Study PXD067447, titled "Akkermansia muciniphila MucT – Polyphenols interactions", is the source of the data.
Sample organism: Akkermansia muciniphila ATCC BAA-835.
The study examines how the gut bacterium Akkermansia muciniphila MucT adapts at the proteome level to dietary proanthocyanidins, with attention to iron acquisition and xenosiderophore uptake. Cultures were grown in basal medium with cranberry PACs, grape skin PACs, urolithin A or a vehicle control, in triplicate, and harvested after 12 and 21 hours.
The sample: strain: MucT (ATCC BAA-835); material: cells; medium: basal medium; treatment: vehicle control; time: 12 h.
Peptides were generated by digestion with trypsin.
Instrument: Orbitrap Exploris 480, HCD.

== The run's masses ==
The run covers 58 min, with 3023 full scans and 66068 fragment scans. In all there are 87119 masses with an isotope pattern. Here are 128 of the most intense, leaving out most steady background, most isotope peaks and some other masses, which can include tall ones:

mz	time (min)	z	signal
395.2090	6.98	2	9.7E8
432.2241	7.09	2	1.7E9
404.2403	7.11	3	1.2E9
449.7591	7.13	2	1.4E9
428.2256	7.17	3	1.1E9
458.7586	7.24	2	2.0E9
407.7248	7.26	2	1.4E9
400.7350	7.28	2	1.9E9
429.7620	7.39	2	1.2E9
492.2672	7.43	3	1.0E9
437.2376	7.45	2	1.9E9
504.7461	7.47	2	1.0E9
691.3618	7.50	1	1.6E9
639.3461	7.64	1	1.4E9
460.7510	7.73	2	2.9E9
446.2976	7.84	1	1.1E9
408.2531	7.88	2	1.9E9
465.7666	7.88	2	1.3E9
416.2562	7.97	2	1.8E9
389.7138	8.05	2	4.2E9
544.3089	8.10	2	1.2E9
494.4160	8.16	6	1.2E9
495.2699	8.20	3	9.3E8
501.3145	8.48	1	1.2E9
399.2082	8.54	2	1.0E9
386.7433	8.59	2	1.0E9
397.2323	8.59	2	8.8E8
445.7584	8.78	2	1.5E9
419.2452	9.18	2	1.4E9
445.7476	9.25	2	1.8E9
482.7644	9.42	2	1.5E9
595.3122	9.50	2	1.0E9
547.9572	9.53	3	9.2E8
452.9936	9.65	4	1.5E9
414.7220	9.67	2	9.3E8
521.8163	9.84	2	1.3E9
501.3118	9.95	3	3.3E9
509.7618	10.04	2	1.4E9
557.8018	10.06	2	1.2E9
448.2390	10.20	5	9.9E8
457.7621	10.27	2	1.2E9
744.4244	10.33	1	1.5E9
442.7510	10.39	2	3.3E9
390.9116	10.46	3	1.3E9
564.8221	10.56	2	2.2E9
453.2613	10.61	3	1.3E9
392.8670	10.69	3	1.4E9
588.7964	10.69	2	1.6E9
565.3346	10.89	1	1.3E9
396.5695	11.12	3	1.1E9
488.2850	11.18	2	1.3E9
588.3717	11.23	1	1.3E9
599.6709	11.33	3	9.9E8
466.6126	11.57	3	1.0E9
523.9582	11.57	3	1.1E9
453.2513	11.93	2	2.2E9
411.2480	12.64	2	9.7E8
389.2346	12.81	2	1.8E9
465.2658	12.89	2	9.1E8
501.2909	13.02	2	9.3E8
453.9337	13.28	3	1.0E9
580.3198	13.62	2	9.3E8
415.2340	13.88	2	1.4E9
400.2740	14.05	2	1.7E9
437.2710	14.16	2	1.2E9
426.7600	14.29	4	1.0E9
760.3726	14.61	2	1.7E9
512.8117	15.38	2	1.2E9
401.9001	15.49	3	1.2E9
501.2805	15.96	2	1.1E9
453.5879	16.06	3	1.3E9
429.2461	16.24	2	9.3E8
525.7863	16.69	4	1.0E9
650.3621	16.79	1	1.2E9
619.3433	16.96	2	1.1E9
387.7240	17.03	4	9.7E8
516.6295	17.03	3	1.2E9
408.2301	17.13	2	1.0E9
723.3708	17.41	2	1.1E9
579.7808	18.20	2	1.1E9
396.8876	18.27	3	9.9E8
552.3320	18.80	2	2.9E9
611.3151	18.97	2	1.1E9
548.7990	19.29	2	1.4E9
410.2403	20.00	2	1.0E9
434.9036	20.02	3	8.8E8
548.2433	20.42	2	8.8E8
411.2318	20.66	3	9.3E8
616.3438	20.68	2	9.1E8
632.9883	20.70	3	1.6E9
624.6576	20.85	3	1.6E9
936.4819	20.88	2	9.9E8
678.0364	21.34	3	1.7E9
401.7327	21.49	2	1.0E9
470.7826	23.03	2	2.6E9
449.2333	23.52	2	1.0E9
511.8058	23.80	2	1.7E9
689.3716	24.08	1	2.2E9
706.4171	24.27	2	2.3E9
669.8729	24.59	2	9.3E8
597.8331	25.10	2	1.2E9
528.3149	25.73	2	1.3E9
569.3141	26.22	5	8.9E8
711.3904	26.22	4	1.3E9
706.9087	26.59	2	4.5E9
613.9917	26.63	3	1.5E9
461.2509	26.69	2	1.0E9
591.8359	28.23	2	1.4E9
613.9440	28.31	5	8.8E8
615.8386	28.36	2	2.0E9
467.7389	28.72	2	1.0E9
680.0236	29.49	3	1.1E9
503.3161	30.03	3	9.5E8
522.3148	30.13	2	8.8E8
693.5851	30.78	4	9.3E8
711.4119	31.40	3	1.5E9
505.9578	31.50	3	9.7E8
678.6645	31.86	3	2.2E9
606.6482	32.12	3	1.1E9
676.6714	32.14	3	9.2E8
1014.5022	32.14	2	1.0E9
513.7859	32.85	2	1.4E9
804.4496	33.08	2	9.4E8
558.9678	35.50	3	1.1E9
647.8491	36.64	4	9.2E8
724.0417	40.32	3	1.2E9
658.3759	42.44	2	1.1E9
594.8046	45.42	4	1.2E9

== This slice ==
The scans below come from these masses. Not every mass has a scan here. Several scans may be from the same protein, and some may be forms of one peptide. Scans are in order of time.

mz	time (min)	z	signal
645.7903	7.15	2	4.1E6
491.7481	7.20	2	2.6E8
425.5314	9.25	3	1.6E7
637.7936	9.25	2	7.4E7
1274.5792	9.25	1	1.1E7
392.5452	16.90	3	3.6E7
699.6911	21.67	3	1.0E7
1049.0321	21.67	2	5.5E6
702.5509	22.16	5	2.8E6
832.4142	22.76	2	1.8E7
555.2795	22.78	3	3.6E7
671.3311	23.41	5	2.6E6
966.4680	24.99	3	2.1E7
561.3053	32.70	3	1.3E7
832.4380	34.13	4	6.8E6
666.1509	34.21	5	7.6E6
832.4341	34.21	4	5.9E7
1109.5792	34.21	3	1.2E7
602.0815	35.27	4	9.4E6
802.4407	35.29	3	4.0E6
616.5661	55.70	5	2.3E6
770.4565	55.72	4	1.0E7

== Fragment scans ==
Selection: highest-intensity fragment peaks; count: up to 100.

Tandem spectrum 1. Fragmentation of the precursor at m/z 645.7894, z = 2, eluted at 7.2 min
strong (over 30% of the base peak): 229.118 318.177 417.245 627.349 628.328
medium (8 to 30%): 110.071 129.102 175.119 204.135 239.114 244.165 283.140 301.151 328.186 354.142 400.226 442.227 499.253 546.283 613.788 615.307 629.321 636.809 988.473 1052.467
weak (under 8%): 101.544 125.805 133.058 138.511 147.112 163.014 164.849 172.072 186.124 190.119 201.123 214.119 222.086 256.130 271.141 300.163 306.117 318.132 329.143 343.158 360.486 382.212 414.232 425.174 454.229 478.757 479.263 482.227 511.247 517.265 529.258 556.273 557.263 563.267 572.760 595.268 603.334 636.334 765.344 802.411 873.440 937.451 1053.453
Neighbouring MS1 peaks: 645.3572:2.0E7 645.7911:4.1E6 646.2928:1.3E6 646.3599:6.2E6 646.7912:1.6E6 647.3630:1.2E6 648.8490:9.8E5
Suggested sequence: THDATAM(+15.99)TAAER (0.90)
Source protein: Type II and III secretion system protein (Amuc_1638, B2UM14)
Ion assignments:
  175.119 y1
  937.451 y9
  1052.467 y10
  595.268 y11^2
  239.114 b2
  354.142 b3
  425.174 b4
  802.411 y8-CH4SO
  873.440 y9-CH4SO
  988.473 y10-CH4SO
  563.267 y11-CH4SO^2
  613.788 parent-CH4SO^2
  110.071 immonium H

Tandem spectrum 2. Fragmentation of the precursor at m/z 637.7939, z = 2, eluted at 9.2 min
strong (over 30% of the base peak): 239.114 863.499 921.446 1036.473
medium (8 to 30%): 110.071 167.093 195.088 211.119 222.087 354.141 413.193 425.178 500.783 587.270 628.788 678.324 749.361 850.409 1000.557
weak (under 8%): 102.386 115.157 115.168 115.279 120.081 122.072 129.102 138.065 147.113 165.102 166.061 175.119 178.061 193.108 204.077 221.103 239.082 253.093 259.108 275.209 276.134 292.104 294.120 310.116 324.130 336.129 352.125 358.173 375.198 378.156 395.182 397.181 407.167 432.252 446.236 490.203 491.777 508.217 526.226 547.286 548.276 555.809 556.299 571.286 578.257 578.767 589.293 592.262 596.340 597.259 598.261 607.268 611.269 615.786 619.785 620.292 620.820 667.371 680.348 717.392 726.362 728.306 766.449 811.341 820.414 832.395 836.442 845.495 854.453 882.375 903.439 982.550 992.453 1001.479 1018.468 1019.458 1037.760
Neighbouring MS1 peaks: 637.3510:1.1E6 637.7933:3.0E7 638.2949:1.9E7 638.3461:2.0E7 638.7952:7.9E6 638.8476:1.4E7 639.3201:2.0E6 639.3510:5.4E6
Compared with scan 1, the neutral mass is about 15.99 Da lighter. The peaks in common include scan 1's b2, b3, b4 and y1. Shifted by that mass, divided by the ion's charge: scan 1's y9 to 921.446, y10 to 1036.473, y11^2 to 587.270.
Suggested sequence: THDATAMTAAER (0.99)
Source protein: Type II and III secretion system protein (Amuc_1638, B2UM14)
Ion assignments:
  175.119 y1
  375.198 y3
  446.236 y4
  547.286 y5
  678.324 y6
  749.361 y7
  850.409 y8
  921.446 y9
  1036.473 y10
  587.270 y11^2
  239.114 b2
  354.141 b3
  425.178 b4
  526.226 b5
  597.259 b6
  728.306 b7
  358.173 y3-NH3
  832.395 y8-H2O
  903.439 y9-H2O
  1018.468 y10-H2O
  221.103 b2-H2O
  336.129 b3-H2O
  407.167 b4-H2O
  508.217 b5-H2O
  811.341 b8-H2O
  882.375 b9-H2O
  211.119 a2
  397.181 a4
  628.788 parent-H2O^2
  253.093 int. HD
  324.130 int. HDA
  110.071 immonium H
Probable co-eluting peptide: FQHPVAGTYKK [z=2] - y1 147.113, y2 275.209, b2 276.134, b3 413.193, y5 596.340, b6 680.348, y7 766.449, y8 863.499, y9 1000.557, b9 1001.479

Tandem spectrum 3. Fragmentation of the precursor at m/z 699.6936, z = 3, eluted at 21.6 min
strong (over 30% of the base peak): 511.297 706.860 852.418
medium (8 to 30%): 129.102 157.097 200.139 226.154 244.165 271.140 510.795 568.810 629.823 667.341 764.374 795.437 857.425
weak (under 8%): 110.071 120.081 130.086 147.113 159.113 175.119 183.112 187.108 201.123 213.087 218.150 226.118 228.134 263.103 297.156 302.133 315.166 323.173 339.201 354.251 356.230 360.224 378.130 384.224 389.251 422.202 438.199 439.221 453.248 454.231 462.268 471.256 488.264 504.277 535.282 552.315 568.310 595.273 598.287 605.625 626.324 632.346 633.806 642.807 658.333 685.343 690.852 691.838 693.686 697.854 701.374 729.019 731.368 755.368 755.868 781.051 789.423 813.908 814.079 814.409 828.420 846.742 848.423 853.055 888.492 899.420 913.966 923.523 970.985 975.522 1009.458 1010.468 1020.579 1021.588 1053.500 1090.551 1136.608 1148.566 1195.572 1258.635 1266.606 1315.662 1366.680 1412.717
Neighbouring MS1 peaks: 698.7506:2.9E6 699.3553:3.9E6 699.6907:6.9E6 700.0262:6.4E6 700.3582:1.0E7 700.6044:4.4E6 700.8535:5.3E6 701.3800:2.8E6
Suggested sequence: GVNISVDPGPADSVSARDAAAK (0.99)
Source protein: Type II and III secretion system protein (Amuc_1638, B2UM14)
Ion assignments:
  147.113 y1
  218.150 y2
  360.224 y4
  789.423 y8
  888.492 y9
  975.522 y10
  488.264 y10^2
  1090.551 y11
  1258.635 y13
  629.823 y13^2
  1315.662 y14
  658.333 y14^2
  1412.717 y15
  706.860 y15^2
  764.374 y16^2
  813.908 y17^2
  857.425 y18^2
  913.966 y19^2
  970.985 y20^2
  157.097 b2
  271.140 b3
  384.224 b4
  471.256 b5
  130.086 y1-NH3
  200.139 y2-H2O
  201.123 y2-NH3
  697.854 y15-H2O^2
  755.368 y16-H2O^2
  848.423 y18-H2O^2
  453.248 b5-H2O
  454.231 b5-NH3
  552.315 b6-H2O
  667.341 b7-H2O
  129.102 a2
  356.230 a4
  693.686 parent-H2O^3
  159.113 int. SV-CO
  187.108 int. SV
  213.087 int. DP
  226.118 int. GPA
  228.134 int. NI
  297.156 int. NIS-H2O
  302.133 int. SVD
  315.166 int. NIS
  323.173 int. PGPA
  438.199 int. PGPAD
  755.868 y16-H2O^2 iso1
  814.409 y17^2 iso1

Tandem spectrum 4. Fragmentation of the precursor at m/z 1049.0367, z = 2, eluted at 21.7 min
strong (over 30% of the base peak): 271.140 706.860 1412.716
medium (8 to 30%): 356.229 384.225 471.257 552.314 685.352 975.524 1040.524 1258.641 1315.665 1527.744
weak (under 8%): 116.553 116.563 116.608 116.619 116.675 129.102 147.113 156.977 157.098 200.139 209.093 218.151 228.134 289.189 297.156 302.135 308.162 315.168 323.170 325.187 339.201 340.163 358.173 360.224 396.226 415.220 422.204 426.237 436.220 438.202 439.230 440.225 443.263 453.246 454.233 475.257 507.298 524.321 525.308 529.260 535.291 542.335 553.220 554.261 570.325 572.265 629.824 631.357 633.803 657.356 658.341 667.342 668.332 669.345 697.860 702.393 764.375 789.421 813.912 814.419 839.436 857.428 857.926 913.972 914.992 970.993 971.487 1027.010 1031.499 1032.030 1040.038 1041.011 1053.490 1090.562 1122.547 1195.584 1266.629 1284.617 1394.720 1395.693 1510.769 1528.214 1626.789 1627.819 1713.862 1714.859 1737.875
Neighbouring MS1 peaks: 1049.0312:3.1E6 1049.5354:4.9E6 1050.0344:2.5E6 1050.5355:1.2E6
Same neutral mass as scan 3, in a different charge state and at about the same time. The peaks in common include that scan's y14^2, y15, y15^2, y16^2, y17^2, y18^2, y19^2 and y20^2.
Suggested sequence: GVNISVDPGPADSVSARDAAAK (0.99)
Source protein: Type II and III secretion system protein (Amuc_1638, B2UM14)
Ion assignments:
  147.113 y1
  218.151 y2
  289.189 y3
  360.224 y4
  475.257 y5
  631.357 y6
  702.393 y7
  789.421 y8
  975.524 y10
  1090.562 y11
  1258.641 y13
  629.824 y13^2
  1315.665 y14
  658.341 y14^2
  1412.716 y15
  706.860 y15^2
  1527.744 y16
  764.375 y16^2
  1626.789 y17
  813.912 y17^2
  1713.862 y18
  857.428 y18^2
  913.972 y19^2
  970.993 y20^2
  157.098 b2
  271.140 b3
  384.225 b4
  471.257 b5
  570.325 b6
  685.352 b7
  839.436 b9
  1122.547 b12
  1395.693 b15
  1737.875 b18
  200.139 y2-H2O
  1394.720 y15-H2O
  697.860 y15-H2O^2
  453.246 b5-H2O
  454.233 b5-NH3
  552.314 b6-H2O
  667.342 b7-H2O
  668.332 b7-NH3
  129.102 a2
  356.229 a4
  443.263 a5
  542.335 a6
  657.356 a7
  1040.038 parent-H2O^2
  1040.524 parent-NH3^2
  228.134 int. NI
  297.156 int. NIS-H2O
  302.135 int. SVD
  315.168 int. NIS
  323.170 int. PGPA
  415.220 int. ISVD
  438.202 int. PGPAD
  814.419 y17^2 iso1
  857.926 y18^2 iso1
  971.487 y20^2 iso1
  1714.859 y18 iso1

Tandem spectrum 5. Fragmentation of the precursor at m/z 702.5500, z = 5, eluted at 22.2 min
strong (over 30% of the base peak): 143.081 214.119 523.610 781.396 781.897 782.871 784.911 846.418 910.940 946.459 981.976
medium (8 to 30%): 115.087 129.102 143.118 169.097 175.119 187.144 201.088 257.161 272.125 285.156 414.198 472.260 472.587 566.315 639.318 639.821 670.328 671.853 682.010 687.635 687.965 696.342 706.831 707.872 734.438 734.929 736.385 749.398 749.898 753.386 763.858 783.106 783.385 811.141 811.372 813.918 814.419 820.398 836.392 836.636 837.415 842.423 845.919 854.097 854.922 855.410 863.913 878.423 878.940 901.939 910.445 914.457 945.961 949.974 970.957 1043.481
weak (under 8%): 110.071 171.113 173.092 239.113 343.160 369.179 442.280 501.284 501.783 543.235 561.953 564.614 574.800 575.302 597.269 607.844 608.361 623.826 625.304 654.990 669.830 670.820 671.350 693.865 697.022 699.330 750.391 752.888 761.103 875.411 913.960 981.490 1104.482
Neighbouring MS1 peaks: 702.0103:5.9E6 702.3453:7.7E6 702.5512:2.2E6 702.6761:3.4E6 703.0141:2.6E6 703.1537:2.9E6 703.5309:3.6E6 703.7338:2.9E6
Against scan 2, this peptide measures about 2234.14 Da heavier. Recurring here: that scan's b2, b6 and y1.
Suggested sequence: THDATAMTAAERGVNISVDPGPADSVSARDAAAKR (0.90)
Source protein: Type II and III secretion system protein (Amuc_1638, B2UM14)
Ion assignments:
  175.119 y1
  566.315 y11^2
  623.826 y12^2
  707.872 y14^2
  736.385 y15^2
  784.911 y16^2
  523.610 y16^3
  842.423 y17^2
  561.953 y17^3
  239.113 b2
  597.269 b6
  706.831 b14^2
  763.858 b15^2
  820.398 b16^2
  863.913 b17^2
  970.957 b19^2
  855.410 b26^3
  272.125 int. AAE
  369.179 int. VDPG
  110.071 immonium H
Probable co-eluting peptide: AAAAEEGVQEM(+15.99)PERVMTIR [z=3] - b2 143.081, b3 214.119, b4 285.156, b5 414.198, b8 699.330

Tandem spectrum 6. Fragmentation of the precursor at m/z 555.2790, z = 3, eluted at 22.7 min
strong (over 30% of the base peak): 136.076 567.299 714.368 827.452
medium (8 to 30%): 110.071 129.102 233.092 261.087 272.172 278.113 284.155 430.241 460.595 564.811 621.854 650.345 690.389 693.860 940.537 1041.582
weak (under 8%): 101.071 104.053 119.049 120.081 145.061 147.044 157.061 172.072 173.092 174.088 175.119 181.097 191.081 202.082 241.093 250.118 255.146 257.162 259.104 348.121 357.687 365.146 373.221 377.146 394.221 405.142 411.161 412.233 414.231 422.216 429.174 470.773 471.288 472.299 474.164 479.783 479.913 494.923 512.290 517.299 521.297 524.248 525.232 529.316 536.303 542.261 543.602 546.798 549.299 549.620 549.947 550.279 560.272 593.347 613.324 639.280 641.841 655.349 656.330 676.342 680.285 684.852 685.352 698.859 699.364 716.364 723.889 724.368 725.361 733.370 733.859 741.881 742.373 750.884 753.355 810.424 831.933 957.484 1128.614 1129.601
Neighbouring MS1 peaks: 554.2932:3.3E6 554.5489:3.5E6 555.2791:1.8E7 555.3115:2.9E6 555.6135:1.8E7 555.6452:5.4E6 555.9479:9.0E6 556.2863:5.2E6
Suggested sequence: YNSGNSTLLFHGTPR (0.99)
Source protein: Type II and III secretion system protein (Amuc_1638, B2UM14)
Ion assignments:
  175.119 y1
  272.172 y2
  373.221 y3
  430.241 y4
  567.299 y5
  284.155 y5^2
  714.368 y6
  357.687 y6^2
  827.452 y7
  414.231 y7^2
  940.537 y8
  470.773 y8^2
  1041.582 y9
  521.297 y9^2
  1128.614 y10
  564.811 y10^2
  650.345 y12^2
  693.860 y13^2
  750.884 y14^2
  278.113 b2
  365.146 b3
  255.146 y2-NH3
  412.233 y4-H2O
  550.279 y5-NH3
  810.424 y7-NH3
  512.290 y9-H2O^2
  613.324 y11-NH3^2
  684.852 y13-H2O^2
  685.352 y13-NH3^2
  741.881 y14-H2O^2
  742.373 y14-NH3^2
  261.087 b2-NH3
  348.121 b3-NH3
  405.142 b4-NH3
  250.118 a2
  145.061 int. SG
  172.072 int. GN
  174.088 int. NS-CO
  202.082 int. NS
  241.093 int. NSG-H2O
  259.104 int. NSG
  110.071 immonium H
  120.081 immonium F
  136.076 immonium Y

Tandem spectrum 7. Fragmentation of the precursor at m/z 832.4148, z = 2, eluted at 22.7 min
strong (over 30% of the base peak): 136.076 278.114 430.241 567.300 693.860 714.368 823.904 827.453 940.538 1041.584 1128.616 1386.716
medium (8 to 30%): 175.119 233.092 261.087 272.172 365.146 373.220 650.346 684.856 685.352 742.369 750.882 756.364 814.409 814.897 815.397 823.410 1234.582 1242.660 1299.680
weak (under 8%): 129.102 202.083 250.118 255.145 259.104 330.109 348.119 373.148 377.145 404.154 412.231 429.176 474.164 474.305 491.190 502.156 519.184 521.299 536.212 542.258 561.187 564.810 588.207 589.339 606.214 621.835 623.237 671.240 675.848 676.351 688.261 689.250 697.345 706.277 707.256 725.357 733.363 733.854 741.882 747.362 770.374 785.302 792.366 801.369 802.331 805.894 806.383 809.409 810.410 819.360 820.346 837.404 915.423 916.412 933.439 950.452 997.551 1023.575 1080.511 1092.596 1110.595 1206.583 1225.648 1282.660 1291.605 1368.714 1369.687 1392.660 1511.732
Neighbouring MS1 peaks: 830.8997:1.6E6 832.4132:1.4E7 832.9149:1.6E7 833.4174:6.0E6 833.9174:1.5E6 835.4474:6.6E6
The same neutral mass as scan 6, in a different charge state and at about the same time. Recurring here: scan 6's y8, y9, y9^2, y10, y10^2, y12^2, y13^2 and y14^2.
Suggested sequence: YNSGNSTLLFHGTPR (0.99)
Source protein: Type II and III secretion system protein (Amuc_1638, B2UM14)
Ion assignments:
  175.119 y1
  272.172 y2
  373.220 y3
  430.241 y4
  567.300 y5
  714.368 y6
  827.453 y7
  940.538 y8
  1041.584 y9
  521.299 y9^2
  1128.616 y10
  564.810 y10^2
  1242.660 y11
  621.835 y11^2
  1299.680 y12
  650.346 y12^2
  1386.716 y13
  693.860 y13^2
  750.882 y14^2
  278.114 b2
  365.146 b3
  536.212 b5
  623.237 b6
  950.452 b9
  1234.582 b11
  1291.605 b12
  1392.660 b13
  255.145 y2-NH3
  412.231 y4-H2O
  697.345 y6-NH3
  1023.575 y9-H2O
  1282.660 y12-NH3
  1368.714 y13-H2O
  1369.687 y13-NH3
  684.856 y13-H2O^2
  685.352 y13-NH3^2
  741.882 y14-H2O^2
  742.369 y14-NH3^2
  261.087 b2-NH3
  348.119 b3-NH3
  404.154 b4-H2O
  519.184 b5-NH3
  606.214 b6-NH3
  706.277 b7-H2O
  819.360 b8-H2O
  820.346 b8-NH3
  933.439 b9-NH3
  250.118 a2
  1206.583 a11
  823.410 parent-H2O^2
  823.904 parent-NH3^2
  202.083 int. NS
  259.104 int. NSG
  373.148 int. NSGN
  136.076 immonium Y

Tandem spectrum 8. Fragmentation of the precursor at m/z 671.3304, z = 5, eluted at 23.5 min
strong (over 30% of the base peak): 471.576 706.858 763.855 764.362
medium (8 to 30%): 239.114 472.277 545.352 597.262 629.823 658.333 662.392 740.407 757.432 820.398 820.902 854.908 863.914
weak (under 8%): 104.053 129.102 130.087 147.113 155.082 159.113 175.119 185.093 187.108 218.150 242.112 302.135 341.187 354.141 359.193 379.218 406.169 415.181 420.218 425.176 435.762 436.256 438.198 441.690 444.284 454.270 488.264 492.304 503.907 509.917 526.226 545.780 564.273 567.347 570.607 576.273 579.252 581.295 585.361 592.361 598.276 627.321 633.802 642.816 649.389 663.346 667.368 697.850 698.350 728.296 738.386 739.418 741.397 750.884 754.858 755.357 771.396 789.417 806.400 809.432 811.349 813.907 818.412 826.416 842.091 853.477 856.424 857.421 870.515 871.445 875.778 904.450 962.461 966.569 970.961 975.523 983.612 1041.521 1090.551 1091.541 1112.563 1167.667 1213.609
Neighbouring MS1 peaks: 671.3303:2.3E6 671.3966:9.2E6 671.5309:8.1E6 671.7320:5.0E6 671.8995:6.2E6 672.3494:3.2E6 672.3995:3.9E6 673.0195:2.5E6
Against scan 5, this peptide measures about 156.10 Da lighter. Shared peaks include that scan's b2, b6, b15^2, b16^2, b17^2 and b19^2. Shifted by that mass, divided by the ion's charge: that scan's y11^2 to 488.264 (y10^2 here), y12^2 to 545.780 (y11^2 here), y14^2 to 629.823 (y13^2 here), y15^2 to 658.333 (y14^2 here), y16^2 to 706.858 (y15^2 here).
Suggested sequence: THDATAMTAAERGVNISVDPGPADSVSARDAAAK (0.99)
Source protein: Type II and III secretion system protein (Amuc_1638, B2UM14)
Ion assignments:
  147.113 y1
  218.150 y2
  789.417 y8
  975.523 y10
  488.264 y10^2
  1090.551 y11
  545.780 y11^2
  581.295 y12^2
  629.823 y13^2
  420.218 y13^3
  658.333 y14^2
  706.858 y15^2
  471.576 y15^3
  509.917 y16^3
  813.907 y17^2
  857.421 y18^2
  818.412 y25^3
  842.091 y26^3
  875.778 y27^3
  239.114 b2
  354.141 b3
  425.176 b4
  526.226 b5
  597.262 b6
  728.296 b7
  415.181 b8^2
  763.855 b15^2
  820.398 b16^2
  863.914 b17^2
  576.273 b17^3
  970.961 b19^2
  129.102 y1-H2O
  130.087 y1-NH3
  697.850 y15-H2O^2
  698.350 y15-NH3^2
  579.252 b6-H2O
  811.349 b8-H2O
  406.169 b8-H2O^2
  441.690 b9-H2O^2
  754.858 b15-H2O^2
  854.908 b17-H2O^2
  904.450 b18-H2O^2
  155.082 int. PG
  159.113 int. SV-CO
  187.108 int. SV
  302.135 int. SVD
  438.198 int. PGPAD
  104.053 immonium M
  755.357 b15-H2O^2 iso1
  764.362 b15^2 iso1
  820.902 b16^2 iso1
Probable co-eluting peptide: ASTVLIPDTIRR [z=2] - y1 175.119, b4 359.193, b5 472.277, y4 545.352, b6 585.361, y6 757.432, y7 870.515, b11 1167.667

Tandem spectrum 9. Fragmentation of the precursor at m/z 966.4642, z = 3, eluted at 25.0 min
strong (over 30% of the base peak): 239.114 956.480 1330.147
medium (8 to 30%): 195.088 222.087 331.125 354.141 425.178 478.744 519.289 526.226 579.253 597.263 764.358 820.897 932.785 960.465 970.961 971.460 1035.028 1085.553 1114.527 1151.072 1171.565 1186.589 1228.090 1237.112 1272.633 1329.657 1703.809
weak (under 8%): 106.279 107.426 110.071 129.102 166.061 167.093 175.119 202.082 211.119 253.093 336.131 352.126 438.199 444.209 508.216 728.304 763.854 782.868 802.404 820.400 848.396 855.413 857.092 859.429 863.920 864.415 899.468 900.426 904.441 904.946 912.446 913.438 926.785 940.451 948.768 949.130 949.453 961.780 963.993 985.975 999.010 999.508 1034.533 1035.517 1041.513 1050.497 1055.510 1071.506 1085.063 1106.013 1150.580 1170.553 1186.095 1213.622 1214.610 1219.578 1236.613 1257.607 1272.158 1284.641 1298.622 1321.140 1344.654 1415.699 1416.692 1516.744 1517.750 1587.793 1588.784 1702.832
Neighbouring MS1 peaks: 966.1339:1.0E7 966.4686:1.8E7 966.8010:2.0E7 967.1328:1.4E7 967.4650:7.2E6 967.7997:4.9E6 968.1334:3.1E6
Relative to scan 8, this peptide measures about 455.24 Da lighter. The peaks in common include that scan's b2, b3, b4, b5, b6 and b7.
Suggested sequence: THDATAMTAAERGVN(+0.98)ISVDPGPADSVSAR (0.75)
Source protein: Type II and III secretion system protein (Amuc_1638, B2UM14), if the peptide is right
Ion assignments:
  175.119 y1
  519.289 y5
  802.404 y8
  859.429 y9
  956.480 y10
  478.744 y10^2
  1071.506 y11
  1170.553 y12
  1257.607 y13
  899.468 y18^2
  963.993 y19^2
  999.508 y20^2
  1035.028 y21^2
  1085.553 y22^2
  1151.072 y23^2
  1186.589 y24^2
  1237.112 y25^2
  1272.633 y26^2
  1330.147 y27^2
  932.785 y28^3
  239.114 b2
  354.141 b3
  425.178 b4
  526.226 b5
  597.263 b6
  728.304 b7
  764.358 b15^2
  820.897 b16^2
  864.415 b17^2
  971.460 b19^2
  1228.090 y25-H2O^2
  1321.140 y27-H2O^2
  336.131 b3-H2O
  508.216 b5-H2O
  579.253 b6-H2O
  855.413 b17-H2O^2
  904.946 b18-H2O^2
  211.119 a2
  960.465 parent-H2O^3
  253.093 int. HD
  438.199 int. PGPAD
  110.071 immonium H

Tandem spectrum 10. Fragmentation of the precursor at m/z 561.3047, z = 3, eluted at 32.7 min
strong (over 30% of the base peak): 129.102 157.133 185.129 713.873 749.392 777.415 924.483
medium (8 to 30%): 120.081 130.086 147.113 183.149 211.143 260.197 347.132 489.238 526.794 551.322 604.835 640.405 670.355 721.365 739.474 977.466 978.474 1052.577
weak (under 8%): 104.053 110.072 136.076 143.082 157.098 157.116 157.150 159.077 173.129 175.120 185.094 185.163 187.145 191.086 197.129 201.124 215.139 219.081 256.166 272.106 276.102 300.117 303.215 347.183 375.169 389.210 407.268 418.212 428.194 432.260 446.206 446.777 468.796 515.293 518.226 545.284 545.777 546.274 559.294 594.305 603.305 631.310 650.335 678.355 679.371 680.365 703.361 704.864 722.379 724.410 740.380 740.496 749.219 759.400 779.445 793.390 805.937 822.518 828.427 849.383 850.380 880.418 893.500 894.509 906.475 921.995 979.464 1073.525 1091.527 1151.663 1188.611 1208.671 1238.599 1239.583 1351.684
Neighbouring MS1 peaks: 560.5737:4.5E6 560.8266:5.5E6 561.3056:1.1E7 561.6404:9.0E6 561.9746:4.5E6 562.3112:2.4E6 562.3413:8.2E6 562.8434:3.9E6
Suggested sequence: ALASMGVKFPEGSFIK (0.99)
Source protein: Type II and III secretion system protein (Amuc_1638, B2UM14)
Ion assignments:
  147.113 y1
  260.197 y2
  407.268 y3
  551.322 y5
  680.365 y6
  777.415 y7
  389.210 y7^2
  924.483 y8
  1052.577 y9
  526.794 y9^2
  1151.663 y10
  1208.671 y11
  604.835 y11^2
  670.355 y12^2
  713.873 y13^2
  749.392 y14^2
  805.937 y15^2
  185.129 b2
  256.166 b3
  1188.611 b12
  129.102 y1-H2O
  130.086 y1-NH3
  759.400 y7-H2O
  906.475 y8-H2O
  704.864 y13-H2O^2
  740.380 y14-H2O^2
  157.133 a2
  157.098 int. GV
  159.077 int. AS
  191.086 int. SM-CO
  219.081 int. SM
  276.102 int. SMG
  375.169 int. SMGV
  432.260 int. GVKF
  518.226 int. PEGSF
  631.310 int. PEGSFI
  104.053 immonium M
  120.081 immonium F
Probable co-eluting peptide: IGKLEVVITVPLPSDYPDRK [z=4] - y2 303.215, y4 515.293, b6 640.405, y5 678.355, b7 739.474, y6 793.390, y7 880.418, y8 977.466

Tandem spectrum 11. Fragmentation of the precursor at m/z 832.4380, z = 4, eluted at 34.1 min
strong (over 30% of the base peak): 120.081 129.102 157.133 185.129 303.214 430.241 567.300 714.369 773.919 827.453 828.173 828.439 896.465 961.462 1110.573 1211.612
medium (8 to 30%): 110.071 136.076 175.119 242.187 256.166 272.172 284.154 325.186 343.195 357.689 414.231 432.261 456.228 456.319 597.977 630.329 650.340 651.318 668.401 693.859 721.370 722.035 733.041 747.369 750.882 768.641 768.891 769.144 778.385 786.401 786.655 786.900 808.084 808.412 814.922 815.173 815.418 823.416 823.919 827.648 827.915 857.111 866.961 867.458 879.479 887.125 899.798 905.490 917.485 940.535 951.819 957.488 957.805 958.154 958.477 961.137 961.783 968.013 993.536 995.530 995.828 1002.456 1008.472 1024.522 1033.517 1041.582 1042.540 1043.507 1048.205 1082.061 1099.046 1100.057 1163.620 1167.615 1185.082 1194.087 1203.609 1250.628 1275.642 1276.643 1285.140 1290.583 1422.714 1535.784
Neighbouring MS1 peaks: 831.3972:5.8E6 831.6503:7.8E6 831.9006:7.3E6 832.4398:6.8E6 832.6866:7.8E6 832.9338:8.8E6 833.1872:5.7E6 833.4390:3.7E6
Against scan 10, this peptide measures about 1644.83 Da heavier. Recurring here: that scan's b2 and b3. Moved by the same mass, divided by the ion's charge: scan 10's y7^2 to 1211.612 (y22^2 here).
Suggested sequence: ALASMGVKFPEGSFIKYNSGNSTLLFHGTPR (0.90)
Source protein: Type II and III secretion system protein (Amuc_1638, B2UM14)
Ion assignments:
  175.119 y1
  272.172 y2
  430.241 y4
  567.300 y5
  284.154 y5^2
  714.369 y6
  357.689 y6^2
  827.453 y7
  414.231 y7^2
  940.535 y8
  1041.582 y9
  650.340 y12^2
  693.859 y13^2
  750.882 y14^2
  896.465 y16^2
  597.977 y16^3
  1211.612 y22^2
  808.084 y22^3
  1285.140 y23^2
  857.111 y23^3
  899.798 y24^3
  951.819 y26^3
  1024.522 y28^3
  768.641 y28^4
  1048.205 y29^3
  786.401 y29^4
  185.129 b2
  256.166 b3
  343.195 b4
  630.329 b7
  905.490 b9
  1275.642 b13
  1422.714 b14
  1535.784 b15
  1100.057 b21^2
  1194.087 b23^2
  1250.628 b24^2
  823.416 y15-H2O^2
  1276.643 y23-NH3^2
  325.186 b4-H2O
  456.228 b5-H2O
  1185.082 b23-H2O^2
  157.133 a2
  828.173 parent-NH3^4
  242.187 int. IK
  432.261 int. GVKF
  110.071 immonium H
  120.081 immonium F
  136.076 immonium Y
  768.891 y28^4 iso1
  769.144 y28^4 iso2
  786.655 y29^4 iso1
  786.900 y29^4 iso2
  808.412 y22^3 iso1

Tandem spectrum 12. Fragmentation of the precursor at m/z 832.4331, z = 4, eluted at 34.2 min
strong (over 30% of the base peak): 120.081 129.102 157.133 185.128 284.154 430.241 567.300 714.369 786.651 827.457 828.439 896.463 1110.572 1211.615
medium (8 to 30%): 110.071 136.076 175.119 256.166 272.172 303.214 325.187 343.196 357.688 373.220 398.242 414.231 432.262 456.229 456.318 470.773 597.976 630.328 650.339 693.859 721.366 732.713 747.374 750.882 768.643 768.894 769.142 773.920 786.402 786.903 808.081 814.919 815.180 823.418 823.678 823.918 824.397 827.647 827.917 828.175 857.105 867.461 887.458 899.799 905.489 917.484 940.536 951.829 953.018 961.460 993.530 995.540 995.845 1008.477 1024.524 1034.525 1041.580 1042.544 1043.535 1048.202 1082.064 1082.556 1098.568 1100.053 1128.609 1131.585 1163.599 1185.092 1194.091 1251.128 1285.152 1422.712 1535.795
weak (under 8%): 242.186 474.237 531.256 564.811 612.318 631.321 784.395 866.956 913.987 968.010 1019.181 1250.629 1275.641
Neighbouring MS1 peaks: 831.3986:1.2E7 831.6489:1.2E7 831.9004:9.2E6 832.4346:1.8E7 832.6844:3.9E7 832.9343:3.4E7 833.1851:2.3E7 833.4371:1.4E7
The same precursor as scan 11 and at about the same time. Recurring here: scan 11's y23^2, y23^3, y24^3, y26^3, y28^3, y28^4, y29^3 and y29^4.
Suggested sequence: ALASMGVKFPEGSFIKYNSGNSTLLFHGTPR (0.99)
Source protein: Type II and III secretion system protein (Amuc_1638, B2UM14)
Ion assignments:
  175.119 y1
  272.172 y2
  373.220 y3
  430.241 y4
  567.300 y5
  284.154 y5^2
  714.369 y6
  357.688 y6^2
  827.457 y7
  414.231 y7^2
  940.536 y8
  470.773 y8^2
  1041.580 y9
  1128.609 y10
  564.811 y10^2
  650.339 y12^2
  693.859 y13^2
  750.882 y14^2
  896.463 y16^2
  597.976 y16^3
  1098.568 y20^2
  732.713 y20^3
  1211.615 y22^2
  808.081 y22^3
  1285.152 y23^2
  857.105 y23^3
  899.799 y24^3
  951.829 y26^3
  1024.524 y28^3
  768.643 y28^4
  1048.202 y29^3
  786.402 y29^4
  185.128 b2
  256.166 b3
  343.196 b4
  474.237 b5
  531.256 b6
  630.328 b7
  905.489 b9
  1131.585 b11
  1275.641 b13
  1422.712 b14
  1535.795 b15
  913.987 b17^2
  1100.053 b21^2
  1194.091 b23^2
  1250.629 b24^2
  1019.181 b29^3
  823.418 y15-H2O^2
  887.458 y16-H2O^2
  325.187 b4-H2O
  456.229 b5-H2O
  612.318 b7-H2O
  1034.525 b20-NH3^2
  1185.092 b23-H2O^2
  157.133 a2
  828.175 parent-NH3^4
  242.186 int. IK
  432.262 int. GVKF
  110.071 immonium H
  120.081 immonium F
  136.076 immonium Y
  768.894 y28^4 iso1
  769.142 y28^4 iso2
  786.651 y29^4 iso1
  786.903 y29^4 iso2
  1251.128 b24^2 iso1

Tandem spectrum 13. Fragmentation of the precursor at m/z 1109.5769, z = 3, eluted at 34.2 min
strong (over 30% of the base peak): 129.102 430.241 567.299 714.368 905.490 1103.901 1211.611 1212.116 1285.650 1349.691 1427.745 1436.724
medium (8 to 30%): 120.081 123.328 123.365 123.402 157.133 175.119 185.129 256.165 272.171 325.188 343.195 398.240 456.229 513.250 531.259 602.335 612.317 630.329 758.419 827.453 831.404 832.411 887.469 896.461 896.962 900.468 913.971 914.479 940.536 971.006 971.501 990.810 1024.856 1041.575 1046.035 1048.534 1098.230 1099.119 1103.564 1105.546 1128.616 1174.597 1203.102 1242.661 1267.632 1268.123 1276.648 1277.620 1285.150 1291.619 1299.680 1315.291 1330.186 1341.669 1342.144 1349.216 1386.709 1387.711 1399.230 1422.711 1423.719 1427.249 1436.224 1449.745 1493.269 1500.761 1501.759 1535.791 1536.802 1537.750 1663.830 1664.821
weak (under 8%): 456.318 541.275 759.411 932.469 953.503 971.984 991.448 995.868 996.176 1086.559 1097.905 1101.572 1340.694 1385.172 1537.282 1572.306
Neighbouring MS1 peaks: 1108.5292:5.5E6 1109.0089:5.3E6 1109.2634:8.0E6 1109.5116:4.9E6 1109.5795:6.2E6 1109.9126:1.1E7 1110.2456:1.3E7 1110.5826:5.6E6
The same neutral mass as scan 12, at another charge and at about the same time. The peaks in common include that scan's y6, y7, y8, y9, y10, y16^2, y22^2 and y23^2.
Suggested sequence: ALASMGVKFPEGSFIKYNSGNSTLLFHGTPR (0.99)
Source protein: Type II and III secretion system protein (Amuc_1638, B2UM14)
Ion assignments:
  175.119 y1
  272.171 y2
  430.241 y4
  567.299 y5
  714.368 y6
  827.453 y7
  940.536 y8
  1041.575 y9
  1128.616 y10
  1242.661 y11
  1299.680 y12
  1386.709 y13
  1500.761 y14
  1663.830 y15
  832.411 y15^2
  896.461 y16^2
  1211.611 y22^2
  1285.150 y23^2
  1427.249 y26^2
  185.129 b2
  256.165 b3
  343.195 b4
  531.259 b6
  630.329 b7
  758.419 b8
  905.490 b9
  1422.711 b14
  1535.791 b15
  913.971 b17^2
  971.006 b18^2
  1203.102 y22-NH3^2
  1276.648 y23-NH3^2
  1340.694 y24-NH3^2
  325.188 b4-H2O
  456.229 b5-H2O
  513.250 b6-H2O
  612.317 b7-H2O
  157.133 a2
  602.335 a7
  1103.564 parent-H2O^3
  1103.901 parent-NH3^3
  120.081 immonium F
  896.962 y16^2 iso1
  914.479 b17^2 iso1
  971.501 b18^2 iso1
  1212.116 y22^2 iso1
  1285.650 y23^2 iso1
  1387.711 y13 iso1
  1423.719 b14 iso1
  1501.759 y14 iso1
  1664.821 y15 iso1

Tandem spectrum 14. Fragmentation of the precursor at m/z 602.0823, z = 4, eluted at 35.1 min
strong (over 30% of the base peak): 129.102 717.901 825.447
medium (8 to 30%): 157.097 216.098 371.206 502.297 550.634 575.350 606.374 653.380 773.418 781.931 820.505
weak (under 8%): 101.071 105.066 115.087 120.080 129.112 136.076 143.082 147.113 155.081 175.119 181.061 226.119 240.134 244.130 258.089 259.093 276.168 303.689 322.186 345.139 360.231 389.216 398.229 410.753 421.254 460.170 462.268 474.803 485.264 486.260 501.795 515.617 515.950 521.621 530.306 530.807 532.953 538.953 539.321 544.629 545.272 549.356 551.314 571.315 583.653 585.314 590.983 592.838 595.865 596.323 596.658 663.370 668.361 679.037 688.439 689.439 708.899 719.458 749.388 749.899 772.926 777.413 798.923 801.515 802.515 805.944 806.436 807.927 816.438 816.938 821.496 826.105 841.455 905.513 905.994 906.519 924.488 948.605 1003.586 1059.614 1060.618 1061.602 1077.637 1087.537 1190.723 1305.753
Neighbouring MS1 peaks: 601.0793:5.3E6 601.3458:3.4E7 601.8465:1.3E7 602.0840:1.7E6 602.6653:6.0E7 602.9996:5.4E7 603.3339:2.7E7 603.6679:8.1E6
Against scan 10, this peptide measures about 723.41 Da heavier. The peaks in common include that scan's y1, y5, y7, y7^2, y8, y14^2 and y15^2.
Suggested sequence: RVDPQKALASMGVKFPEGSFIK (0.90)
Source protein: Type II and III secretion system protein (Amuc_1638, B2UM14)
Ion assignments:
  147.113 y1
  551.314 y5
  276.168 y5^2
  777.413 y7
  389.216 y7^2
  924.488 y8
  749.388 y14^2
  805.944 y15^2
  841.455 y16^2
  905.513 y17^2
  679.037 y19^3
  371.206 b3
  596.323 b5
  398.229 b7^2
  129.102 y1-H2O
  120.080 b2-NH3^2
  226.119 b4-NH3^2
  668.361 b13-H2O^2
  806.436 b15-NH3^2
  129.112 a1
  101.071 immonium Q
Probable co-eluting peptide: GVSQEDIEKTLGKVFR [z=3] - b2 157.097, y1 175.119, b3 244.130, y3 421.254, y4 549.356, y5 606.374, y6 719.458, y7 820.505, y8 948.605, b10 1087.537, y11 1305.753

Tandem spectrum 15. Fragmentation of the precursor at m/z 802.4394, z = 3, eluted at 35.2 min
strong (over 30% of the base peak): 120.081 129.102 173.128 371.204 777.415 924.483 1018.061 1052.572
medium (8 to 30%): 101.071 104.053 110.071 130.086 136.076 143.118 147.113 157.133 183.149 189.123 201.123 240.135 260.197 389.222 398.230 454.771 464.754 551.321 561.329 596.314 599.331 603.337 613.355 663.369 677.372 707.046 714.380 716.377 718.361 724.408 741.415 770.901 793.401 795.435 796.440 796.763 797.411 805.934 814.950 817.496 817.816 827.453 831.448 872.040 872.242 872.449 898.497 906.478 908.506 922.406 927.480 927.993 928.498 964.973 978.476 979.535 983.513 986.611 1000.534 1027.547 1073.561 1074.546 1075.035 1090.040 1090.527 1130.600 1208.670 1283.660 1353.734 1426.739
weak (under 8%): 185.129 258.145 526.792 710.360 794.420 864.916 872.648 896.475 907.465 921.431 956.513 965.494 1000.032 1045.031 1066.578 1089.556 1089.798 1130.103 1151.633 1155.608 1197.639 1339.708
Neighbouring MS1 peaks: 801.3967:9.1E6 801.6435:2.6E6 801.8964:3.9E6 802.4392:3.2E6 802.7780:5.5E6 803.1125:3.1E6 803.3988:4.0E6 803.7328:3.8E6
The same neutral mass as scan 14, at another charge and at about the same time. Recurring here: scan 14's b3, b5, b7^2, y1, y5, y7, y8 and y15^2.
Suggested sequence: RVDPQKALASMGVKFPEGSFIK (0.99)
Source protein: Type II and III secretion system protein (Amuc_1638, B2UM14)
Ion assignments:
  147.113 y1
  260.197 y2
  551.321 y5
  777.415 y7
  924.483 y8
  1052.572 y9
  526.792 y9^2
  1151.633 y10
  1208.670 y11
  1339.708 y12
  1426.739 y13
  805.934 y15^2
  1018.061 y19^2
  371.204 b3
  596.314 b5
  724.408 b6
  398.230 b7^2
  454.771 b8^2
  1197.639 b11
  599.331 b11^2
  1353.734 b13
  677.372 b13^2
  741.415 b14^2
  814.950 b15^2
  927.993 b17^2
  956.513 b18^2
  1000.032 b19^2
  1073.561 b20^2
  1130.103 b21^2
  129.102 y1-H2O
  130.086 y1-NH3
  906.478 y8-H2O
  907.465 y8-NH3
  797.411 y15-NH3^2
  1066.578 y20-H2O^2
  120.081 b2-NH3^2
  389.222 b7-H2O^2
  796.440 parent-H2O^3
  796.763 parent-NH3^3
  157.133 int. AL-CO
  185.129 int. AL
  101.071 immonium Q
  104.053 immonium M
  1000.534 b19^2 iso1
  1130.600 b21^2 iso1
Probable co-eluting peptide: RVTLEDLAEQQKEIGCDYGAGI [z=3] - y2 189.123, b6 714.380, b8 898.497, b9 1027.547, b10 1155.608, b11 1283.660

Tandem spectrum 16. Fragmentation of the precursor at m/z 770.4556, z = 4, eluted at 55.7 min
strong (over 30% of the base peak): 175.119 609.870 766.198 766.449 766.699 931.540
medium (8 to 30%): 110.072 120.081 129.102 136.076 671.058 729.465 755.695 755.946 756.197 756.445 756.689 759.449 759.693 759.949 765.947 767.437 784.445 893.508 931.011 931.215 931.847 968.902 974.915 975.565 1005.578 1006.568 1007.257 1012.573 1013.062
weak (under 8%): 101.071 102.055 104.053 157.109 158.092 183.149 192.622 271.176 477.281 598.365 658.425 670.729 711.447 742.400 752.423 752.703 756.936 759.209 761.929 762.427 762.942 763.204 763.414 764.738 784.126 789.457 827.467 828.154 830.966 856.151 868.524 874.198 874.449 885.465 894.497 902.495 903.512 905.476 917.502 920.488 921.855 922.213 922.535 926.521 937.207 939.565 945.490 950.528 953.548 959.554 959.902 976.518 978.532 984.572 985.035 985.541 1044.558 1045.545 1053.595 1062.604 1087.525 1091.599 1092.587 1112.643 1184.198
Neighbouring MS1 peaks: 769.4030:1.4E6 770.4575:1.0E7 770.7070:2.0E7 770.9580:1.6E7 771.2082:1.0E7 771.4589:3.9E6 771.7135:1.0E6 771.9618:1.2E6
Suggested sequence: RITLNLQNVPLREALEYVARASGLILR (0.99)
Source protein: Type II and III secretion system protein (Amuc_1638, B2UM14)
Ion assignments:
  175.119 y1
  658.425 y6
  729.465 y7
  609.870 y11^2
  766.449 y14^2
  830.966 y15^2
  903.512 y24^3
  937.207 y25^3
  974.915 y26^3
  598.365 b5
  711.447 b6
  953.548 b8
  477.281 b8^2
  1012.573 b17^2
  784.126 b20^3
  893.508 b24^3
  931.215 b25^3
  968.902 b26^3
  157.109 y1-H2O
  158.092 y1-NH3
  271.176 y2-NH3
  868.524 y8-NH3
  939.565 y9-NH3
  1005.578 y18-NH3^2
  922.535 b16-NH3^2
  1053.595 b18-NH3^2
  765.947 parent-H2O^4
  766.198 parent-NH3^4
  101.071 immonium Q
  102.055 immonium E
  136.076 immonium Y

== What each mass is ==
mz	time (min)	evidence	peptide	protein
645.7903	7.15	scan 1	THDATAM(+15.99)TAAER	Type II and III secretion system protein (B2UM14)
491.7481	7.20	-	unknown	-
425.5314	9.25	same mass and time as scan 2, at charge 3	THDATAMTAAER	Type II and III secretion system protein (B2UM14)
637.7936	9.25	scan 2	THDATAMTAAER	Type II and III secretion system protein (B2UM14)
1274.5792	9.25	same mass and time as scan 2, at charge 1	THDATAMTAAER	Type II and III secretion system protein (B2UM14)
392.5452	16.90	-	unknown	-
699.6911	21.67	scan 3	GVNISVDPGPADSVSARDAAAK	Type II and III secretion system protein (B2UM14)
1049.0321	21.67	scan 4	GVNISVDPGPADSVSARDAAAK	Type II and III secretion system protein (B2UM14)
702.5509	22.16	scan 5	THDATAMTAAERGVNISVDPGPADSVSARDAAAKR	Type II and III secretion system protein (B2UM14)
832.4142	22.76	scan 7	YNSGNSTLLFHGTPR	Type II and III secretion system protein (B2UM14)
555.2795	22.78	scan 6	YNSGNSTLLFHGTPR	Type II and III secretion system protein (B2UM14)
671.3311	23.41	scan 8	THDATAMTAAERGVNISVDPGPADSVSARDAAAK	Type II and III secretion system protein (B2UM14)
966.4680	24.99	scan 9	THDATAMTAAERGVN(+0.98)ISVDPGPADSVSAR (uncertain)	Type II and III secretion system protein (B2UM14), if the peptide is right
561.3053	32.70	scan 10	ALASMGVKFPEGSFIK	Type II and III secretion system protein (B2UM14)
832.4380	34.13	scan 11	ALASMGVKFPEGSFIKYNSGNSTLLFHGTPR	Type II and III secretion system protein (B2UM14)
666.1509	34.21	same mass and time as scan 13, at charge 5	ALASMGVKFPEGSFIKYNSGNSTLLFHGTPR	Type II and III secretion system protein (B2UM14)
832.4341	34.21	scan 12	ALASMGVKFPEGSFIKYNSGNSTLLFHGTPR	Type II and III secretion system protein (B2UM14)
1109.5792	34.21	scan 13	ALASMGVKFPEGSFIKYNSGNSTLLFHGTPR	Type II and III secretion system protein (B2UM14)
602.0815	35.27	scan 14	RVDPQKALASMGVKFPEGSFIK	Type II and III secretion system protein (B2UM14)
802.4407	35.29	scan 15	RVDPQKALASMGVKFPEGSFIK	Type II and III secretion system protein (B2UM14)
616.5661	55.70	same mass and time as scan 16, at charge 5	RITLNLQNVPLREALEYVARASGLILR	Type II and III secretion system protein (B2UM14)
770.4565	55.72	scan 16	RITLNLQNVPLREALEYVARASGLILR	Type II and III secretion system protein (B2UM14)

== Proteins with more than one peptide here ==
- Scans 1, 2, 3, 4, 5, 6, 7, 8, 10, 11, 12, 13, 14, 15 and 16: 9 peptides of Type II and III secretion system protein (Amuc_1638, B2UM14). These scans cover residues 285-345 and 404-440 of its 833 residues. Scan 9 may belong here too.